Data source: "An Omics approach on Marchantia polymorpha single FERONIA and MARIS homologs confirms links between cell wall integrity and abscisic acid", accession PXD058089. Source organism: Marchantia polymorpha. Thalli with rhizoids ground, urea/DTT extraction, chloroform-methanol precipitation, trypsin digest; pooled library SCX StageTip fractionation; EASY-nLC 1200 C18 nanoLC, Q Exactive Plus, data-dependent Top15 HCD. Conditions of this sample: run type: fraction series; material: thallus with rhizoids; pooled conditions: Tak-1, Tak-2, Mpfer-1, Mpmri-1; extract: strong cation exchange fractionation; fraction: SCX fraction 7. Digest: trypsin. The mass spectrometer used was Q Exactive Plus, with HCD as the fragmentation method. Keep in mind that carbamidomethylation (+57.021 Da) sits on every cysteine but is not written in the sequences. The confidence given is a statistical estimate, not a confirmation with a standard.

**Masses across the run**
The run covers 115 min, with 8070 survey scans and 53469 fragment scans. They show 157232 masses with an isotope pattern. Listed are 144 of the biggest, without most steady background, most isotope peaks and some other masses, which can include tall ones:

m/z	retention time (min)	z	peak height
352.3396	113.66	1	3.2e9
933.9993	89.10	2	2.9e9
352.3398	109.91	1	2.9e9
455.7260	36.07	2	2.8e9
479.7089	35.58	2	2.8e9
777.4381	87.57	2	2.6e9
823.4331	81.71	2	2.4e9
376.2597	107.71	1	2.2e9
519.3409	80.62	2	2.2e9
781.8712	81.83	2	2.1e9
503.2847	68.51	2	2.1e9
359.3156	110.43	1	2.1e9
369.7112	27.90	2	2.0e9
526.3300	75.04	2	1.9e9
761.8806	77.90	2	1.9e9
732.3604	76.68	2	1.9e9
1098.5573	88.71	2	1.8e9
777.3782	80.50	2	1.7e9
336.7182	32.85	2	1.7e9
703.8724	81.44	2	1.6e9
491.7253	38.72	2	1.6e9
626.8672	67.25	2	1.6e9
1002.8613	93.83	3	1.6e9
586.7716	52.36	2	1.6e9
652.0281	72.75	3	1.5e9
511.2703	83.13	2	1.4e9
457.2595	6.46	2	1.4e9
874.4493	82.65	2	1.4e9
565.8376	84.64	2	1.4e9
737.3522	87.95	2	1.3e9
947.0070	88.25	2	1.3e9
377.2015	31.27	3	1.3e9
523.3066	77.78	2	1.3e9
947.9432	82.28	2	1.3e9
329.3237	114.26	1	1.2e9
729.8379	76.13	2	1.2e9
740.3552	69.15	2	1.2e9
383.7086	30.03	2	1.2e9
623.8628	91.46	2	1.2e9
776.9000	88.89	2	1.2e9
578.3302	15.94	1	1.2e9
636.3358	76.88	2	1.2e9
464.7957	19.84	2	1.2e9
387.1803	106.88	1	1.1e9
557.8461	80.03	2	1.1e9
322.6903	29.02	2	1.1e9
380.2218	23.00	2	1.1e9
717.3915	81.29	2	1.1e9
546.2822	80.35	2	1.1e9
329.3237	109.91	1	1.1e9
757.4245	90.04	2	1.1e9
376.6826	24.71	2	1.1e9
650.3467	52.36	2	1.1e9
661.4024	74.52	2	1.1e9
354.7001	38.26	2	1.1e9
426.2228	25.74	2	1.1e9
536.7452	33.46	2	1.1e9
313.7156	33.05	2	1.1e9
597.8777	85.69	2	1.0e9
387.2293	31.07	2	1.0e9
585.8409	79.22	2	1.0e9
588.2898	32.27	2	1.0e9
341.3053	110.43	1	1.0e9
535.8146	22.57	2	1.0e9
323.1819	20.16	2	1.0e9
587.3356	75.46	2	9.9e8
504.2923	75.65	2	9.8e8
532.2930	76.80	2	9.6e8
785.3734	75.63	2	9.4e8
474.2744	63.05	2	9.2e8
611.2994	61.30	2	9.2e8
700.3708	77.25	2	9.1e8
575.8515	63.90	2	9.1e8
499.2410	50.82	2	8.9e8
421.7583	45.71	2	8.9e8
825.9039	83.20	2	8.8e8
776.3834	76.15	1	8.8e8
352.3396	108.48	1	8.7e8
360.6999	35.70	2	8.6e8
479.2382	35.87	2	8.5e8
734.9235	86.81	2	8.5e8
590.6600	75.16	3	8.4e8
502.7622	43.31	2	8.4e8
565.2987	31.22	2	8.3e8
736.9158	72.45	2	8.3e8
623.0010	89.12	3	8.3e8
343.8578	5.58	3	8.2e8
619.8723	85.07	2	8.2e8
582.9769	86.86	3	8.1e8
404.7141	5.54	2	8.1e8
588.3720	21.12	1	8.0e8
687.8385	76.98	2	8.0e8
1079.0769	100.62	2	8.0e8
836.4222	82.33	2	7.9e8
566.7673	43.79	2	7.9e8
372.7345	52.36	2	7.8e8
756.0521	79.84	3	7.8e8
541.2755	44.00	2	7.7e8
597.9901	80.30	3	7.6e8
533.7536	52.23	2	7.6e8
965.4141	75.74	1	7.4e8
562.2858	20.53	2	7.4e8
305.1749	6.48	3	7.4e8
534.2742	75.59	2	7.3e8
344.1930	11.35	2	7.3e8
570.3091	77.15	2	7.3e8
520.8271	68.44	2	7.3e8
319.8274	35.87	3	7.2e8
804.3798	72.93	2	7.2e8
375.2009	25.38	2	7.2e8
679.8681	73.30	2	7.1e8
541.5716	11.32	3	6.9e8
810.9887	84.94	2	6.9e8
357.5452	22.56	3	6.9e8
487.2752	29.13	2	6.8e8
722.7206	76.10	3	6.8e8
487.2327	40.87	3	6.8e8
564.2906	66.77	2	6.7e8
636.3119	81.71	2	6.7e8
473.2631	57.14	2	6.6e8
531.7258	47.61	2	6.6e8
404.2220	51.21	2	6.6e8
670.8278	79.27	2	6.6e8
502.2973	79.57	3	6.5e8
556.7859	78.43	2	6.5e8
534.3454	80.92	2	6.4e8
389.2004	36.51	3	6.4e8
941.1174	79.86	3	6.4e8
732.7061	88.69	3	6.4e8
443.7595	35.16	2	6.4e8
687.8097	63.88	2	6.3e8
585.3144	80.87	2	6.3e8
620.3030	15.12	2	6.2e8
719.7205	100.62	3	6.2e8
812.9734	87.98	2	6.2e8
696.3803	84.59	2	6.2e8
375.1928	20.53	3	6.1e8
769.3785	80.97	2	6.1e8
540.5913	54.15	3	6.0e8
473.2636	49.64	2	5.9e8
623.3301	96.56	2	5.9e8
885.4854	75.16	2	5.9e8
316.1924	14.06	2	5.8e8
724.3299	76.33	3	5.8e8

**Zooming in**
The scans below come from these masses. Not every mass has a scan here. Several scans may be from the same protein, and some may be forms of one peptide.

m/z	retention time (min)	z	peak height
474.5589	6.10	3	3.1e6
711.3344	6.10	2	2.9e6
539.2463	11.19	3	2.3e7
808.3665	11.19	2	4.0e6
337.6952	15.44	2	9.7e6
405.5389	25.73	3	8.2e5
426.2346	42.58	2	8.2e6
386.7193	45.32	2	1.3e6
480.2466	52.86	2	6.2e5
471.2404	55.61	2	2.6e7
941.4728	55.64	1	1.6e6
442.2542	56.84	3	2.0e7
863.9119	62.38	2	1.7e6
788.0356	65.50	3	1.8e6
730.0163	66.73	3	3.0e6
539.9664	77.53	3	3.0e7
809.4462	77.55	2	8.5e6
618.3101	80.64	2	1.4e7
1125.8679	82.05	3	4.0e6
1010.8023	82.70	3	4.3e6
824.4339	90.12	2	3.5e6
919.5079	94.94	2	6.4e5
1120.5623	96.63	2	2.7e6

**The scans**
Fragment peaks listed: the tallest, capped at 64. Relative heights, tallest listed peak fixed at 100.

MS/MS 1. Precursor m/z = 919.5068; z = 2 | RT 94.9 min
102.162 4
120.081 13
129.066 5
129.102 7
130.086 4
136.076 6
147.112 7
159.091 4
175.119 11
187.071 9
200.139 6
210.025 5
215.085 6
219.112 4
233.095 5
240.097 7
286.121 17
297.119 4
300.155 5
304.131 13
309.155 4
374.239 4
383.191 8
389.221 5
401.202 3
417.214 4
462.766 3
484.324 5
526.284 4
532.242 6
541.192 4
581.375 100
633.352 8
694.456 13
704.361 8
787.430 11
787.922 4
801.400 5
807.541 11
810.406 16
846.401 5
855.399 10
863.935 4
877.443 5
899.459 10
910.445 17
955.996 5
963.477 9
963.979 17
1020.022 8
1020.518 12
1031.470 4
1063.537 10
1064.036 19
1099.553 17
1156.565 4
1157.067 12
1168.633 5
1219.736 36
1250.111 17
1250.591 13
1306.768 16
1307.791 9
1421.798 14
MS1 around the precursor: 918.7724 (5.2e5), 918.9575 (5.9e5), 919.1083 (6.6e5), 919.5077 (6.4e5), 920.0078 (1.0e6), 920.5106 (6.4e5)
Peak assignments: 175.12 -> y1, 215.09 -> b2-H2O, 233.10 -> b2, 286.12 -> b3-H2O, 300.16 -> internal ALD, 304.13 -> b3, 389.22 -> a4, 401.20 -> internal TALD, 417.21 -> b4, 484.32 -> y4, 526.28 -> internal PSDLL, 532.24 -> b5, 581.38 -> y5, 694.46 -> y6, 807.54 -> y7, 1031.47 -> b10, 1219.74 -> y11, 1306.77 -> y12, 1421.80 -> y13
Shortlist:
- MTALDSPSDLLLPPLVR, 99%
From: Uncharacterized protein (AXG93_1862s1360, A0A176W7V3)

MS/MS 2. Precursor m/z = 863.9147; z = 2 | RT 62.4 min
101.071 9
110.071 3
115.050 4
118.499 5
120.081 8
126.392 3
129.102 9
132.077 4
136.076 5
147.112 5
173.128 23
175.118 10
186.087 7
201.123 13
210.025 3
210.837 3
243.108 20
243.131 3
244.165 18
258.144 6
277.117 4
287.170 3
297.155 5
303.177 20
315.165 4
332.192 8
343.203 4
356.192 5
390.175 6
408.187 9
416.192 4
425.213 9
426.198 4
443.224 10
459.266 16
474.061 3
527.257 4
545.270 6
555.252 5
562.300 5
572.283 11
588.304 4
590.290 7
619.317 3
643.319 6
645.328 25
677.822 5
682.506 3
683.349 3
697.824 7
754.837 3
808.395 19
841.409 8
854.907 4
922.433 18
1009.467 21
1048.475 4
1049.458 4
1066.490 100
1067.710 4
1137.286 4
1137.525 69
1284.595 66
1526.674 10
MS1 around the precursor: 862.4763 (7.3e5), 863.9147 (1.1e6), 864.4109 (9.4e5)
Peak assignments: 101.07 -> immonium Q, 115.05 -> internal GG, 120.08 -> immonium F, 136.08 -> immonium Y, 173.13 -> a2, 175.12 -> y1, 186.09 -> internal GQ, 201.12 -> b2, 243.11 -> internal GGQ, 258.14 -> b3, 287.17 -> a4, 297.16 -> b4-H2O, 303.18 -> y3, 315.17 -> b4, 356.19 -> internal LGGQ, 390.18 -> internal GGQF, 425.21 -> b5-H2O, 426.20 -> b5-NH3, 443.22 -> b5, 459.27 -> y5, 562.30 -> a6, 572.28 -> b6-H2O, 588.30 -> y6, 590.29 -> b6, 643.32 -> b7-H2O, 645.33 -> y7, 697.82 -> y14-H2O++, 808.40 -> y8, 854.91 -> precursor-H2O++, 922.43 -> y9, 1009.47 -> y10, 1048.48 -> y11-H2O, 1049.46 -> y11-NH3, 1066.49 -> y11, 1137.53 -> y12, 1284.60 -> y13
Shortlist:
- SLGGQFAGSNYGEGVGAR, 99%
From: Uncharacterized protein (AXG93_3506s1050, A0A176VM96)

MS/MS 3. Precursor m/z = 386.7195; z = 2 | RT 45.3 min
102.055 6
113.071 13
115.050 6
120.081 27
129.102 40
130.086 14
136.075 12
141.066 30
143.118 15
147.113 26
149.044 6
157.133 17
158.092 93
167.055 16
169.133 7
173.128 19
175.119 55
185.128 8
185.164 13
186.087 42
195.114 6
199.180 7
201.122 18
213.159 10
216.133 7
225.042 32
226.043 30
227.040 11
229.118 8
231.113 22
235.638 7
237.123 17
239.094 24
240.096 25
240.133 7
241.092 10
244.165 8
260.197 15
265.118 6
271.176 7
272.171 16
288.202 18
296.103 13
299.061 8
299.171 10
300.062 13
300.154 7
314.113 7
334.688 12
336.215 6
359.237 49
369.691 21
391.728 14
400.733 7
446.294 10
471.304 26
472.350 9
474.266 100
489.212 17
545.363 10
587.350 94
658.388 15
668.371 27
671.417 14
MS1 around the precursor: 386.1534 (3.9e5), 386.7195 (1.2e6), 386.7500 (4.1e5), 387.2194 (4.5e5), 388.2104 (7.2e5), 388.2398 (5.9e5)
Peak assignments: 158.09 -> a2, 175.12 -> y1, 186.09 -> b2, 271.18 -> a3, 288.20 -> y2, 299.17 -> b3, 300.15 -> internal ALD, 359.24 -> y3, 474.27 -> y4, 587.35 -> y5, 658.39 -> y6
Shortlist:
- NALDALR, 98%
From: Uncharacterized protein (AXG93_1862s1360, A0A176W7V3)

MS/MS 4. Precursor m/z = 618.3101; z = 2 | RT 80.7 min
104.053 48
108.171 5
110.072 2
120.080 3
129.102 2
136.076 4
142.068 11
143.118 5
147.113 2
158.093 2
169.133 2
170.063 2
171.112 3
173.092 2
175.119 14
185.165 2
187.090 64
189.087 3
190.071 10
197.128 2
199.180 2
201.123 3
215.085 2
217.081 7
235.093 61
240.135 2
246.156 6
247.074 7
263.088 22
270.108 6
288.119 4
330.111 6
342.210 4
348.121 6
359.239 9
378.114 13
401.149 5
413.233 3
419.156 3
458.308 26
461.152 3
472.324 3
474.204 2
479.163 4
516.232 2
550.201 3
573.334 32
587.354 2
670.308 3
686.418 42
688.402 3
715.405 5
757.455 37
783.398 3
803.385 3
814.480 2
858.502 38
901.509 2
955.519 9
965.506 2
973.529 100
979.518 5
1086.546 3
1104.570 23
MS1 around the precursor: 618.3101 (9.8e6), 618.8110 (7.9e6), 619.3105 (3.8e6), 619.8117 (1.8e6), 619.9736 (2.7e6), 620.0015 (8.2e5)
Peak assignments: 104.05 -> immonium M, 158.09 -> y1-NH3, 173.09 -> internal TA, 175.12 -> y1, 189.09 -> internal DT-CO, 217.08 -> internal DT, 235.09 -> a2, 246.16 -> y2, 247.07 -> internal MD, 263.09 -> b2, 270.11 -> internal DTA-H2O, 288.12 -> internal DTA, 330.11 -> internal MDT-H2O, 342.21 -> y3-NH3, 348.12 -> internal MDT, 359.24 -> y3, 378.11 -> b3, 419.16 -> internal MDTA, 458.31 -> y4, 461.15 -> b4-H2O, 479.16 -> b4, 550.20 -> b5, 573.33 -> y5, 686.42 -> y6, 757.46 -> y7, 858.50 -> y8, 955.52 -> y9-H2O, 973.53 -> y9, 1104.57 -> y10
Shortlist:
- MMDTALDVLAR, 99%
From: Ribosome-recycling factor, chloroplastic (AXG93_1913s1700, A0A176WIM2)

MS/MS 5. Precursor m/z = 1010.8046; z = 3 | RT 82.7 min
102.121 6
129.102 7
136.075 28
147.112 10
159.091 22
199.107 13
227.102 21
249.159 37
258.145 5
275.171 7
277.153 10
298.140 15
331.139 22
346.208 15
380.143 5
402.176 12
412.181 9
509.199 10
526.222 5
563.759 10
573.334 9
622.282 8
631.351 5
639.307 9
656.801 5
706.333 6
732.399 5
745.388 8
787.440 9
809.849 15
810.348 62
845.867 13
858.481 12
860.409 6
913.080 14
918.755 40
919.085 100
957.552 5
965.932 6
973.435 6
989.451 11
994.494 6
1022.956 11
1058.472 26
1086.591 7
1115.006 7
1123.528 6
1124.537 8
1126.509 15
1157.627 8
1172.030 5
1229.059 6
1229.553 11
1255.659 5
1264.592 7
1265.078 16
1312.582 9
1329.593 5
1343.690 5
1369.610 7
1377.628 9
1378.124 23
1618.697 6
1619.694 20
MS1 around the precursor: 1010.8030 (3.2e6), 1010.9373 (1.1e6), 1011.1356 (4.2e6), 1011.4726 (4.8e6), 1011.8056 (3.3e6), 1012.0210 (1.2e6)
Peak assignments: 129.10 -> y1-H2O, 136.08 -> immonium Y, 147.11 -> y1, 159.09 -> immonium W, 249.16 -> a2, 258.15 -> y2-NH3, 275.17 -> y2, 277.15 -> b2, 298.14 -> internal PEA, 346.21 -> y3, 412.18 -> internal PEAN, 526.22 -> internal PEANN, 563.76 -> y10++, 573.33 -> y5, 639.31 -> internal PEANNL, 656.80 -> y11++, 706.33 -> y12++, 745.39 -> y7, 860.41 -> y8, 918.76 -> y25+++, 919.09 -> y25+++ iso1, 965.93 -> y17++, 989.45 -> y9, 1022.96 -> y18++, 1058.47 -> y19++, 1115.01 -> y20++, 1126.51 -> y10, 1172.03 -> b21++, 1229.06 -> y22++, 1229.55 -> y22++ iso1, 1312.58 -> y11, 1369.61 -> b25-H2O++, 1377.63 -> y25++, 1378.12 -> y25++ iso1
Shortlist:
- LYPEANNLANSMSVDVWHEDGDQVAQK, 99%
From: Uncharacterized protein (AXG93_1200s1620, A0A176WJA1)

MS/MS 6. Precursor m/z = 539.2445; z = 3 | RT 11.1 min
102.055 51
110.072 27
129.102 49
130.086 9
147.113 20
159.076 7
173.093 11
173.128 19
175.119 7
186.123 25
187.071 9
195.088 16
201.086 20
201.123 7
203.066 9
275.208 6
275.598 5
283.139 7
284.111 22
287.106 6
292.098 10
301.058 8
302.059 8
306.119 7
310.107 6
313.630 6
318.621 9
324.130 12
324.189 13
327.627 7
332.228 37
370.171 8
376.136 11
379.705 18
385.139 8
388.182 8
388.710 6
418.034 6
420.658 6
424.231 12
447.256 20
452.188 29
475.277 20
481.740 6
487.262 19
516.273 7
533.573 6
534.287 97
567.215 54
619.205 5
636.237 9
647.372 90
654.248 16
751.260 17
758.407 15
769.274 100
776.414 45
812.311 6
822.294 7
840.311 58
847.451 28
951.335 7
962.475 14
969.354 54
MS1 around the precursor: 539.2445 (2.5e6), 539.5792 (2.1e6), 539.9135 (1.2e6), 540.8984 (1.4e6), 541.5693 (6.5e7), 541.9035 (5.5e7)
Peak assignments: 102.06 -> immonium E, 110.07 -> immonium H, 129.10 -> y1-H2O, 130.09 -> y1-NH3, 147.11 -> y1, 159.08 -> internal GE-CO, 173.09 -> internal AE-CO, 173.13 -> internal LS-CO, 186.12 -> internal GK, 187.07 -> internal GE, 195.09 -> b2, 201.09 -> internal AE, 201.12 -> internal LS, 203.07 -> internal DS, 275.21 -> y2, 275.60 -> b5-NH3++, 284.11 -> b5++, 306.12 -> b3-H2O, 318.62 -> b6-H2O++, 324.13 -> b3, 324.19 -> y6++, 327.63 -> b6++, 332.23 -> y3, 376.14 -> b7-H2O++, 379.71 -> y7-H2O++, 385.14 -> b7++, 388.18 -> internal SDGK, 388.71 -> y7++, 420.66 -> b8++, 424.23 -> y8++, 447.26 -> y4, 452.19 -> b4, 481.74 -> y9++, 516.27 -> y5-H2O, 533.57 -> precursor-NH3+++, 534.29 -> y5, 567.22 -> b5, 636.24 -> b6-H2O, 647.37 -> y6, 654.25 -> b6, 751.26 -> b7-H2O, 758.41 -> y7-H2O, 769.27 -> b7, 776.41 -> y7, 812.31 -> a8, 822.29 -> b8-H2O, 840.31 -> b8, 847.45 -> y8, 951.34 -> b9-H2O, 962.48 -> y9, 969.35 -> b9
Shortlist:
- HGEQDSDAELSDGKK, 99%
From: Uncharacterized protein (AXG93_1200s1620, A0A176WJA1)

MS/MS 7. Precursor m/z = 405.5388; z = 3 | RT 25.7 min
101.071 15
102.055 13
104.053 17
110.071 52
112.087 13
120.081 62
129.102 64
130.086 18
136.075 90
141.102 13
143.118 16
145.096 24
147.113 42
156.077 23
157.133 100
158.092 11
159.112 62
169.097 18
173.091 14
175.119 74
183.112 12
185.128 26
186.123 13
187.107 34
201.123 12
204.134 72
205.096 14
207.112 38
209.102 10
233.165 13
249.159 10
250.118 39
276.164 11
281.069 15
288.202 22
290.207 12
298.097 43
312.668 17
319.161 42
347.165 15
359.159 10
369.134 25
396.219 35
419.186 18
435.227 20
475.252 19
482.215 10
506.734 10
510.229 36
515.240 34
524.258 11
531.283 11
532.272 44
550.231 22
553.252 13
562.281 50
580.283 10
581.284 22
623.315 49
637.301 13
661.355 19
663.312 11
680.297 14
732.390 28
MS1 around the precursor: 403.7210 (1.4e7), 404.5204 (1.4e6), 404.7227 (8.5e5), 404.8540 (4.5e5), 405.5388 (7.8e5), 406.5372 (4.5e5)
Peak assignments: 110.07 -> immonium H, 129.10 -> y1-H2O, 130.09 -> y1-NH3, 147.11 -> y1, 157.13 -> a2, 185.13 -> b2, 186.12 -> y2-H2O, 187.11 -> y2-NH3, 204.13 -> y2, 319.16 -> y3, 369.13 -> internal CHA, 435.23 -> y9++, 475.25 -> y5, 482.22 -> b4, 506.73 -> y10-NH3++, 515.24 -> y10++, 553.25 -> b5, 562.28 -> y6, 661.36 -> y7, 732.39 -> y8
Shortlist:
- ALCHAVSGVDGK with an M+1 precursor, 99%
From: Uncharacterized protein (AXG93_1200s1620, A0A176WJA1)

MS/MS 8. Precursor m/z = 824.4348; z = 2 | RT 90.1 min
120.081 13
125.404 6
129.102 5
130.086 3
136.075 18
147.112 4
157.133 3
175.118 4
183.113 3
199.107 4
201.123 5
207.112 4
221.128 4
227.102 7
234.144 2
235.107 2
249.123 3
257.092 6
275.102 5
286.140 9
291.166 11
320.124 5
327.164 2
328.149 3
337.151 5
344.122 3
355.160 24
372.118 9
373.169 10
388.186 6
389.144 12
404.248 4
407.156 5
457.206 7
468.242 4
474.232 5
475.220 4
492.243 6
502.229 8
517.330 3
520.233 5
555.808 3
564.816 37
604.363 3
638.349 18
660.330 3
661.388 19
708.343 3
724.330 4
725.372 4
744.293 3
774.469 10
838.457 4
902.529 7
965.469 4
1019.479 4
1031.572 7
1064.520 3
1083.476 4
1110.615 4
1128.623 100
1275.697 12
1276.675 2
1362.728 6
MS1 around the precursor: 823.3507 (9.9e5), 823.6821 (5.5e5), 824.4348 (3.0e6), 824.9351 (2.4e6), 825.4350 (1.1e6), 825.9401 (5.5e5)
Peak assignments: 120.08 -> immonium F, 129.10 -> y1-H2O, 130.09 -> y1-NH3, 147.11 -> y1, 183.11 -> internal LS-H2O, 199.11 -> internal PE-CO, 201.12 -> internal LS, 207.11 -> internal SF-CO, 227.10 -> internal PE, 234.14 -> y2, 235.11 -> internal SF, 286.14 -> b3, 291.17 -> y3, 355.16 -> b4-H2O, 373.17 -> b4, 404.25 -> y4, 468.24 -> internal PEQI, 492.24 -> a5, 502.23 -> b5-H2O, 517.33 -> y5, 520.23 -> b5, 555.81 -> y11-H2O++, 564.82 -> y11++, 604.36 -> y6, 638.35 -> y12++, 661.39 -> y7, 774.47 -> y8, 902.53 -> y9, 1031.57 -> y10, 1110.62 -> y11-H2O, 1128.62 -> y11, 1275.70 -> y12, 1362.73 -> y13
Shortlist:
- GDLSFPEQIGSLIGSK, 99%
From: Peptidase A1 domain-containing protein (AXG93_219s1010, A0A176WIN4)

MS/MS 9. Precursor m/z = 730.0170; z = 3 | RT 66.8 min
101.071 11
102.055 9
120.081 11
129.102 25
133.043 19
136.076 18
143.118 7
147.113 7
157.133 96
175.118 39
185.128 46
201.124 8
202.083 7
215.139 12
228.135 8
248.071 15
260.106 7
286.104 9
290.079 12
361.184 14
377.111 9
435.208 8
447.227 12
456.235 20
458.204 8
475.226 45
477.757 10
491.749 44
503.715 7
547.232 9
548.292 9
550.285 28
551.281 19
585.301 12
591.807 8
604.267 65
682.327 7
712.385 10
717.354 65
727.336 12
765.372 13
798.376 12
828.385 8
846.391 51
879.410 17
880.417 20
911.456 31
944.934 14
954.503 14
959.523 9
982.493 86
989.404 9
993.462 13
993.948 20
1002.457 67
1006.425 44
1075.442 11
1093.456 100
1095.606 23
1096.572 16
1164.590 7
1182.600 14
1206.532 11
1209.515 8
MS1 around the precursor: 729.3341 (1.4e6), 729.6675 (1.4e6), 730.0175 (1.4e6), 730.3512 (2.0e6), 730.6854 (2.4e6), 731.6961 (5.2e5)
Peak assignments: 101.07 -> immonium Q, 102.06 -> immonium E, 133.04 -> immonium C(cam), 157.13 -> a2, 175.12 -> y1, 185.13 -> b2, 201.12 -> internal LS, 248.07 -> internal SC, 290.08 -> internal CE, 361.18 -> y3, 377.11 -> internal SCE, 447.23 -> b8-H2O++, 456.24 -> b8++, 475.23 -> y4, 491.75 -> b9++, 503.72 -> y8++, 547.23 -> y9++, 548.29 -> b10++, 585.30 -> b5, 591.81 -> b11++, 604.27 -> y5, 717.35 -> y6, 727.34 -> b13-H2O++, 828.39 -> y7-H2O, 846.39 -> y7, 880.42 -> y15++, 911.46 -> b8, 944.93 -> y16++, 954.50 -> a9, 982.49 -> b9, 989.40 -> y8-NH3, 993.95 -> y17-NH3++, 1002.46 -> y17++, 1006.43 -> y8, 1075.44 -> y9-H2O, 1093.46 -> y9, 1164.59 -> b11-H2O, 1182.60 -> b11, 1206.53 -> y10
Shortlist:
- AIDERPTQALSCELENGER, 99%
From: Uncharacterized protein (AXG93_2675s1270, A0A176VQM5)

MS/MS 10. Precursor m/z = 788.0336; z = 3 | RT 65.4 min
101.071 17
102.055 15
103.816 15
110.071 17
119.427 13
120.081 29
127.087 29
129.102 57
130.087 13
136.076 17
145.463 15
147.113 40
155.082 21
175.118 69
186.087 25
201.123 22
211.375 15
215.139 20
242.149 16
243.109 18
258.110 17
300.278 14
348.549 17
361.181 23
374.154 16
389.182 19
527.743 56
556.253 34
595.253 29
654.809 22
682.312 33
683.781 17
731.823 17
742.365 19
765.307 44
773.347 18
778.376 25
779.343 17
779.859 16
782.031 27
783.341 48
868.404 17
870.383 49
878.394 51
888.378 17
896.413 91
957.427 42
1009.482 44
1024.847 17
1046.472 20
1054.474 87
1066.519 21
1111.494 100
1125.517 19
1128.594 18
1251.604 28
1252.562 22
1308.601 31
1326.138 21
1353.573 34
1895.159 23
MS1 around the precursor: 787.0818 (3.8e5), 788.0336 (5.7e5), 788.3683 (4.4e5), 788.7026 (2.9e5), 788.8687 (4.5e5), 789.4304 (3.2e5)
Peak assignments: 101.07 -> immonium Q, 102.06 -> immonium E, 110.07 -> immonium H, 120.08 -> immonium F, 127.09 -> internal GP-CO, 155.08 -> internal GP, 175.12 -> y1, 186.09 -> internal GQ, 201.12 -> internal SL, 243.11 -> internal GGQ, 361.18 -> y3, 527.74 -> y10++, 556.25 -> y11++, 595.25 -> b5, 654.81 -> b13++, 682.31 -> y6, 765.31 -> b7-H2O, 782.03 -> precursor-H2O+++, 783.34 -> b7, 870.38 -> y8, 878.39 -> b8-H2O, 896.41 -> b8, 957.43 -> y9, 1009.48 -> b9, 1054.47 -> y10, 1066.52 -> b10, 1111.49 -> y11, 1251.60 -> b12, 1308.60 -> b13
Shortlist:
- HVDNETSLLGGQGPSSTSSFADR, 99%
From: THO complex subunit 5 (MARPO_0012s0112, A0A2R6XJB1)

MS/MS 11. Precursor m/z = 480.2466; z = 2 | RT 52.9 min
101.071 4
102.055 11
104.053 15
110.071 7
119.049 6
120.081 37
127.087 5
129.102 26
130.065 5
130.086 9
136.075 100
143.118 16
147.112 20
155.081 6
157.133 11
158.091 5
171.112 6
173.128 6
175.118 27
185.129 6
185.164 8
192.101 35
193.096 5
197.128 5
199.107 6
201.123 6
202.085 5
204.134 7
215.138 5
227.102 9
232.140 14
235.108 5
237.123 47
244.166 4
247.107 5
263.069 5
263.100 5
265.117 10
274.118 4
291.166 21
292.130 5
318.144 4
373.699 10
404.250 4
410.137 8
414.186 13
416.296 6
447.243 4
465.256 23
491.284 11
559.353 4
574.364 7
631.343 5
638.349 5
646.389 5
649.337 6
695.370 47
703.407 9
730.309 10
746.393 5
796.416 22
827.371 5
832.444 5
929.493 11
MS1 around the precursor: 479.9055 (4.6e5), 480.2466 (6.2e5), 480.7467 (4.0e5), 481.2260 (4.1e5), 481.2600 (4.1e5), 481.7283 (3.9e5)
Peak assignments: 120.08 -> immonium F, 129.10 -> y1-H2O, 130.09 -> y1-NH3, 136.08 -> immonium Y, 147.11 -> y1, 173.13 -> internal SL-CO, 201.12 -> internal SL, 204.13 -> y2, 235.11 -> internal FS, 237.12 -> a2, 247.11 -> b2-H2O, 265.12 -> b2, 274.12 -> internal GFS-H2O, 291.17 -> y3, 292.13 -> internal GFS, 404.25 -> y4, 491.28 -> y5, 638.35 -> y6, 695.37 -> y7, 796.42 -> y8
Shortlist:
- YTGFSLSGK, 99%
From: Uncharacterized protein (AXG93_1200s1620, A0A176WJA1)

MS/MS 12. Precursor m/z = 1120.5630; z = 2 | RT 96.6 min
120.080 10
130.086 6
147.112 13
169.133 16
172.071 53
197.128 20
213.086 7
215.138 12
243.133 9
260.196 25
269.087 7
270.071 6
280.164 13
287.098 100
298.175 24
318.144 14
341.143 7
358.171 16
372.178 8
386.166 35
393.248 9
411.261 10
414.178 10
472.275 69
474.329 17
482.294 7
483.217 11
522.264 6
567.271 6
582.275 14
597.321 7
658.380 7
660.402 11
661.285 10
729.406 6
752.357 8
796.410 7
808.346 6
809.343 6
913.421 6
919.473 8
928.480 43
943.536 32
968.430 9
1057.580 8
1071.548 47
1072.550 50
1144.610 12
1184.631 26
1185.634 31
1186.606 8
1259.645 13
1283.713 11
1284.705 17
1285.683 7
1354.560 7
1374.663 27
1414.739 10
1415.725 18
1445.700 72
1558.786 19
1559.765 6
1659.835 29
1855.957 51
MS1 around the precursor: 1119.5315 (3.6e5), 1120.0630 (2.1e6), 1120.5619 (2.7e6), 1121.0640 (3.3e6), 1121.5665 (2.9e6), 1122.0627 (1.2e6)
Peak assignments: 120.08 -> immonium F, 130.09 -> y1-NH3, 147.11 -> y1, 260.20 -> y2, 318.14 -> b3-H2O, 414.18 -> internal PNMA, 472.28 -> y4, 658.38 -> y6, 661.29 -> b6-NH3, 729.41 -> y7, 808.35 -> b7-NH3, 809.34 -> b7-NH3 iso1, 1071.55 -> y10, 1072.55 -> y10 iso1, 1184.63 -> y11, 1185.63 -> y11 iso1, 1414.74 -> y13
Shortlist:
- FSTLDNFMVLPNMASVPDIK with an M+1 precursor, 90%
From: Uncharacterized protein (AXG93_1200s1620, A0A176WJA1)

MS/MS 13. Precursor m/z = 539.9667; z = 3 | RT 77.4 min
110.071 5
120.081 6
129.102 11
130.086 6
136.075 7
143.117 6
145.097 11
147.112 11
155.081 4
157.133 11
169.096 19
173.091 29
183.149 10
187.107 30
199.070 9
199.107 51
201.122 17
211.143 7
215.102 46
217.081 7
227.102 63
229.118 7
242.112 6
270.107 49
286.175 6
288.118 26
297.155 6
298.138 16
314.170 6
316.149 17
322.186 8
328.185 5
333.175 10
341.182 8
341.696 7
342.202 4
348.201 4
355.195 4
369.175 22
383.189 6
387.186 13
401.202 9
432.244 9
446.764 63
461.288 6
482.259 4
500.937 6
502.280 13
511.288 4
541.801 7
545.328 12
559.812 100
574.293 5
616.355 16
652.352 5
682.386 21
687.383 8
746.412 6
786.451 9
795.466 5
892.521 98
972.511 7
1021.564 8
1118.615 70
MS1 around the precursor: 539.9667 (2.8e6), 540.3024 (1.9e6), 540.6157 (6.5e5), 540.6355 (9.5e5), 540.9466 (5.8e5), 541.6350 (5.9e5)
Peak assignments: 110.07 -> immonium H, 129.10 -> y1-H2O, 130.09 -> y1-NH3, 145.10 -> internal TA-CO, 147.11 -> y1, 155.08 -> internal TA-H2O, 173.09 -> internal TA, 183.15 -> internal IP-CO, 187.11 -> a2, 199.07 -> internal DT-H2O, 199.11 -> internal PE-CO, 211.14 -> internal IP, 215.10 -> b2, 217.08 -> internal DT, 227.10 -> internal PE, 270.11 -> internal DTA-H2O, 286.18 -> internal TAI, 288.12 -> internal DTA, 298.14 -> b3-H2O, 316.15 -> b3, 333.18 -> y3, 341.70 -> y6++, 348.20 -> internal PLH, 369.18 -> b4-H2O, 387.19 -> b4, 401.20 -> internal DTAI, 432.24 -> y4, 446.76 -> y8++, 461.29 -> internal PLHL, 482.26 -> b5-H2O, 502.28 -> y9-H2O++, 511.29 -> y9++, 545.33 -> y5, 559.81 -> y10++, 574.29 -> internal PEPLH, 616.36 -> y11++, 682.39 -> y6, 687.38 -> internal PEPLHL, 795.47 -> y7, 892.52 -> y8, 1021.56 -> y9, 1118.62 -> y10
Shortlist:
- VDTAIPEPLHLVGEK, 99%
From: Uncharacterized protein (AXG93_1200s1620, A0A176WJA1)

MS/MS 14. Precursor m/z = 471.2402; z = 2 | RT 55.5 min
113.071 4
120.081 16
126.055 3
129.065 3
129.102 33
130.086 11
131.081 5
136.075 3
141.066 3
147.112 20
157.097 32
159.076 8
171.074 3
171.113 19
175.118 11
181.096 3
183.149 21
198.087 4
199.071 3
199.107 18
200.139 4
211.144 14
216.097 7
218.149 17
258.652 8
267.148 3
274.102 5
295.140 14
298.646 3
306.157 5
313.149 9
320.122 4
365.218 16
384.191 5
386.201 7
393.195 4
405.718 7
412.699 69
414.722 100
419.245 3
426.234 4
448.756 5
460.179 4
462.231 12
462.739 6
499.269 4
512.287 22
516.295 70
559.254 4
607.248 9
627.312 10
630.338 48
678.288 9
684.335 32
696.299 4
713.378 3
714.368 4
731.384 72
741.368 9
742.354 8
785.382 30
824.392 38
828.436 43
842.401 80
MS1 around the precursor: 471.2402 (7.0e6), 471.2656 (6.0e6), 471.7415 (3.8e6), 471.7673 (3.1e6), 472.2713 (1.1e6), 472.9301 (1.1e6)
Peak assignments: 120.08 -> immonium F, 129.10 -> a2, 130.09 -> y1-NH3, 131.08 -> internal GT-CO, 141.07 -> internal GT-H2O, 147.11 -> y1, 157.10 -> b2, 159.08 -> internal GT, 198.09 -> internal GTG-H2O, 200.14 -> y2-H2O, 216.10 -> internal GTG, 218.15 -> y2, 274.10 -> internal TGD, 320.12 -> internal GDF, 365.22 -> y3, 384.19 -> y7-H2O++, 393.20 -> y7++, 412.70 -> y8-H2O++, 462.23 -> precursor-H2O++, 512.29 -> y4, 559.25 -> b6-H2O, 627.31 -> y5, 684.34 -> y6, 785.38 -> y7, 824.39 -> y8-H2O, 842.40 -> y8
Shortlist:
- VGTGDFFAK, 99%
From: Uncharacterized protein (AXG93_3457s1400, A0A176W0S7)

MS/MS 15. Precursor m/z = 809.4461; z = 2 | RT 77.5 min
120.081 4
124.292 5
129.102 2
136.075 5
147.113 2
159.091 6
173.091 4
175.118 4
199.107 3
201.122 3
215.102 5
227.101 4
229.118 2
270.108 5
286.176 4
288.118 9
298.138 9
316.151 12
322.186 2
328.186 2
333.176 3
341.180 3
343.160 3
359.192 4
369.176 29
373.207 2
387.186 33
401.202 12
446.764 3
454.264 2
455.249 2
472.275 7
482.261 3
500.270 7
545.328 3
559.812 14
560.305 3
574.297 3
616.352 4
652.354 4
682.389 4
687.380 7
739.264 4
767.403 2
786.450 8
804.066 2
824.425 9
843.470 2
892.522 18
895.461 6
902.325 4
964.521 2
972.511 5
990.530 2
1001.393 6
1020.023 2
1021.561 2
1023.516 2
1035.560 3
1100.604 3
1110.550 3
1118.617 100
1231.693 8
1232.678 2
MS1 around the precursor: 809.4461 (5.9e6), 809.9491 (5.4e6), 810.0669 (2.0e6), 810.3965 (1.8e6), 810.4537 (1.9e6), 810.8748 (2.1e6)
Same neutral mass as scan 13, in a different charge state and at about the same time. Shared peaks include that scan's y5, y6, y8, y8++, y9, y10, y10++ and y11++.
Peak assignments: 129.10 -> y1-H2O, 147.11 -> y1, 173.09 -> internal TA, 199.11 -> internal PE-CO, 215.10 -> b2, 227.10 -> internal PE, 270.11 -> internal DTA-H2O, 286.18 -> internal TAI, 288.12 -> internal DTA, 298.14 -> b3-H2O, 316.15 -> b3, 333.18 -> y3, 359.19 -> a4, 369.18 -> b4-H2O, 387.19 -> b4, 401.20 -> internal DTAI, 446.76 -> y8++, 472.28 -> a5, 482.26 -> b5-H2O, 500.27 -> b5, 545.33 -> y5, 559.81 -> y10++, 574.30 -> internal PEPLH, 616.35 -> y11++, 682.39 -> y6, 687.38 -> internal PEPLHL, 892.52 -> y8, 1021.56 -> y9, 1100.60 -> y10-H2O, 1118.62 -> y10, 1231.69 -> y11
Shortlist:
- VDTAIPEPLHLVGEK, 99%
From: Uncharacterized protein (AXG93_1200s1620, A0A176WJA1)

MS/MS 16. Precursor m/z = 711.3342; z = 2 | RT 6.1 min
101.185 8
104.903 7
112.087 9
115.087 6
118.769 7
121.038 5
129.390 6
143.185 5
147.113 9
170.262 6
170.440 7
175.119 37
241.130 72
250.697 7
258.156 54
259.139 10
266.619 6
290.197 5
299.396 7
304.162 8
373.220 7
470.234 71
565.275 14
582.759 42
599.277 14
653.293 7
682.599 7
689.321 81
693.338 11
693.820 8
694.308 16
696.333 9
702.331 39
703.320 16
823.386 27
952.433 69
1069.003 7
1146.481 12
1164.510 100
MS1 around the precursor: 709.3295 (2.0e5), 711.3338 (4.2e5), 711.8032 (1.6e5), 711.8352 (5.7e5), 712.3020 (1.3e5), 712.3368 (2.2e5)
Peak assignments: 112.09 -> immonium R-NH3, 175.12 -> y1, 241.13 -> b2-NH3, 258.16 -> b2, 259.14 -> y2-NH3, 470.23 -> b4, 582.76 -> y11++, 599.28 -> b5, 702.33 -> precursor-H2O++, 823.39 -> y8, 952.43 -> y9, 1164.51 -> y11
Shortlist:
- TRPDETGSSSQTR, 90%
From: Uncharacterized protein (AXG93_3506s1050, A0A176VM96)

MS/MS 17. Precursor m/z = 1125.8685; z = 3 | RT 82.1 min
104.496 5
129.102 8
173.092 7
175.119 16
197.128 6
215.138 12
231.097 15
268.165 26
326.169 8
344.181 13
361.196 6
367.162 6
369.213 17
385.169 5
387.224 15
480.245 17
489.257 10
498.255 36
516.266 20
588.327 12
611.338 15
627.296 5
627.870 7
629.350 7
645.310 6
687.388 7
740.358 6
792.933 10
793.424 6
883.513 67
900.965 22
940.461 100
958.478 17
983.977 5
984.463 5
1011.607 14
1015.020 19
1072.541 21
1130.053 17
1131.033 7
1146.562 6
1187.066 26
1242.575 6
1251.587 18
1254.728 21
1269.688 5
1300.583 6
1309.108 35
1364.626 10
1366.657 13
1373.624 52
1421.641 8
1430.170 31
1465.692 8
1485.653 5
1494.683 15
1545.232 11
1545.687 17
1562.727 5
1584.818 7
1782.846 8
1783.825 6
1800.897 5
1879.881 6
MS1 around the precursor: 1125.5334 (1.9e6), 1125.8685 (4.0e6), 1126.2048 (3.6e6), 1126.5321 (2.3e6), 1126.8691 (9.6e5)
Peak assignments: 173.09 -> b2, 175.12 -> y1, 197.13 -> internal PV, 215.14 -> internal TI, 231.10 -> internal TE, 268.17 -> b3-H2O, 326.17 -> internal ITE-H2O, 344.18 -> internal ITE, 361.20 -> y2, 369.21 -> b4-H2O, 387.22 -> b4, 489.26 -> y3, 498.26 -> b5-H2O, 516.27 -> b5, 588.33 -> y4, 611.34 -> b6-H2O, 627.87 -> y11++, 629.35 -> b6, 687.39 -> y5, 792.93 -> y14++, 883.51 -> y7, 900.97 -> y16++, 958.48 -> y17++, 984.46 -> b9-H2O, 1011.61 -> y8, 1015.02 -> y18++, 1072.54 -> y19++, 1130.05 -> y20++, 1187.07 -> y21++, 1242.58 -> y22-H2O++, 1251.59 -> y22++, 1254.73 -> y11, 1300.58 -> y23-NH3++, 1309.11 -> y23++, 1364.63 -> y24-H2O++, 1373.62 -> y24++, 1421.64 -> y25-NH3++, 1430.17 -> y25++, 1494.68 -> y26++, 1545.23 -> y27++, 1800.90 -> y16
Shortlist:
- ATITEIEDENDDLDTDNTDGSVKPVVVQWR with an M+1 precursor, 99%
From: ABC transporter domain-containing protein (Mp_3g18640, A0AAF6B297)

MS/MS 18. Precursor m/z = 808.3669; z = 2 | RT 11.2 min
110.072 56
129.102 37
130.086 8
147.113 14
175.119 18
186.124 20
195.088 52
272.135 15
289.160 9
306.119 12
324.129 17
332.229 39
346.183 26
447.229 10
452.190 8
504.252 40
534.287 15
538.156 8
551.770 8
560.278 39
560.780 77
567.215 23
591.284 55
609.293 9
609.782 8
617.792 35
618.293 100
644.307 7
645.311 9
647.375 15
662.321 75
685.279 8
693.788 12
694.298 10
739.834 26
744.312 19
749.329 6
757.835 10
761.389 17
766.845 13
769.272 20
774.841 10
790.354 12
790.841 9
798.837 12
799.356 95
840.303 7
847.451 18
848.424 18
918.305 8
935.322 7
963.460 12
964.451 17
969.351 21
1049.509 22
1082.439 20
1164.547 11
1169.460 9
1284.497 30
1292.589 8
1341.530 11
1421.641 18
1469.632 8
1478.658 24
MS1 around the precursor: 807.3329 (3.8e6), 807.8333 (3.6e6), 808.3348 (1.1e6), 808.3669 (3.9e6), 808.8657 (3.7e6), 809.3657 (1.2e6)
The same neutral mass as scan 6, in a different charge state and at about the same time. Shared peaks include scan 6's b7, b8, b9, y1, y3, y5, y6 and y8.
Peak assignments: 110.07 -> immonium H, 129.10 -> y1-H2O, 130.09 -> y1-NH3, 147.11 -> y1, 186.12 -> internal GK, 195.09 -> b2, 306.12 -> b3-H2O, 324.13 -> b3, 332.23 -> y3, 452.19 -> b4, 534.29 -> y5, 567.22 -> b5, 647.38 -> y6, 739.83 -> y14++, 769.27 -> b7, 799.36 -> precursor-H2O++, 840.30 -> b8, 847.45 -> y8, 969.35 -> b9, 1049.51 -> y10, 1082.44 -> b10, 1164.55 -> y11, 1169.46 -> b11, 1284.50 -> b12, 1292.59 -> y12, 1341.53 -> b13, 1421.64 -> y13, 1469.63 -> b14, 1478.66 -> y14
Shortlist:
- HGEQDSDAELSDGKK, 99%
From: Uncharacterized protein (AXG93_1200s1620, A0A176WJA1)

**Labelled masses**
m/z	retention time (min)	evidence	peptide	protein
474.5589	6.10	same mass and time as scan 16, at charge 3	TRPDETGSSSQTR	Uncharacterized protein (A0A176VM96)
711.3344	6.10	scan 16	TRPDETGSSSQTR	Uncharacterized protein (A0A176VM96)
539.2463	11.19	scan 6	HGEQDSDAELSDGKK	Uncharacterized protein (A0A176WJA1)
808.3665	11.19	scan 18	HGEQDSDAELSDGKK	Uncharacterized protein (A0A176WJA1)
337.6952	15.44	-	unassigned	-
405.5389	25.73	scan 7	ALCHAVSGVDGK with an M+1 precursor	Uncharacterized protein (A0A176WJA1)
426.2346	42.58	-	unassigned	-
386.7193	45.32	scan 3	NALDALR	Uncharacterized protein (A0A176W7V3)
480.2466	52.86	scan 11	YTGFSLSGK	Uncharacterized protein (A0A176WJA1)
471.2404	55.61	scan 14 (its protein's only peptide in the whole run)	VGTGDFFAK	Uncharacterized protein (A0A176W0S7) (rests on one peptide)
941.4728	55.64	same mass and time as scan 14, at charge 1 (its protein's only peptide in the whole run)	VGTGDFFAK	Uncharacterized protein (A0A176W0S7) (rests on one peptide)
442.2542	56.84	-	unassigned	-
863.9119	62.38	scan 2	SLGGQFAGSNYGEGVGAR	Uncharacterized protein (A0A176VM96)
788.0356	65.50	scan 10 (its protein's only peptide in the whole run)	HVDNETSLLGGQGPSSTSSFADR	THO complex subunit 5 (A0A2R6XJB1) (rests on one peptide)
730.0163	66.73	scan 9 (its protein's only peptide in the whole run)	AIDERPTQALSCELENGER	Uncharacterized protein (A0A176VQM5) (rests on one peptide)
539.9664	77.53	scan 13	VDTAIPEPLHLVGEK	Uncharacterized protein (A0A176WJA1)
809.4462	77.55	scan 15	VDTAIPEPLHLVGEK	Uncharacterized protein (A0A176WJA1)
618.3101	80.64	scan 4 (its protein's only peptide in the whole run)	MMDTALDVLAR	Ribosome-recycling factor, chloroplastic (A0A176WIM2) (rests on one peptide)
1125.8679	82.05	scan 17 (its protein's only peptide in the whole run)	ATITEIEDENDDLDTDNTDGSVKPVVVQWR with an M+1 precursor	ABC transporter domain-containing protein (A0AAF6B297) (rests on one peptide)
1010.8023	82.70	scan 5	LYPEANNLANSMSVDVWHEDGDQVAQK	Uncharacterized protein (A0A176WJA1)
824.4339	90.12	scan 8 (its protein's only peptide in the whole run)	GDLSFPEQIGSLIGSK	Peptidase A1 domain-containing protein (A0A176WIN4) (rests on one peptide)
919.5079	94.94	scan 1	MTALDSPSDLLLPPLVR	Uncharacterized protein (A0A176W7V3)
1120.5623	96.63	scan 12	FSTLDNFMVLPNMASVPDIK with an M+1 precursor	Uncharacterized protein (A0A176WJA1)

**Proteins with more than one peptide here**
- Scans 1 and 3: 2 peptides of Uncharacterized protein (AXG93_1862s1360, A0A176W7V3). These scans cover residues 264-270 and 545-561 of its 599 residues.
- Scans 2 and 16: 2 peptides of Uncharacterized protein (AXG93_3506s1050, A0A176VM96). These scans cover residues 456-468 and 2100-2117 of its 2219 residues.
- Scans 5, 6, 7, 11, 12, 13, 15 and 18: 6 peptides of Uncharacterized protein (AXG93_1200s1620, A0A176WJA1). These scans cover residues 128-136, 271-282, 389-408, 664-678, 691-717 and 753-767 of its 1266 residues.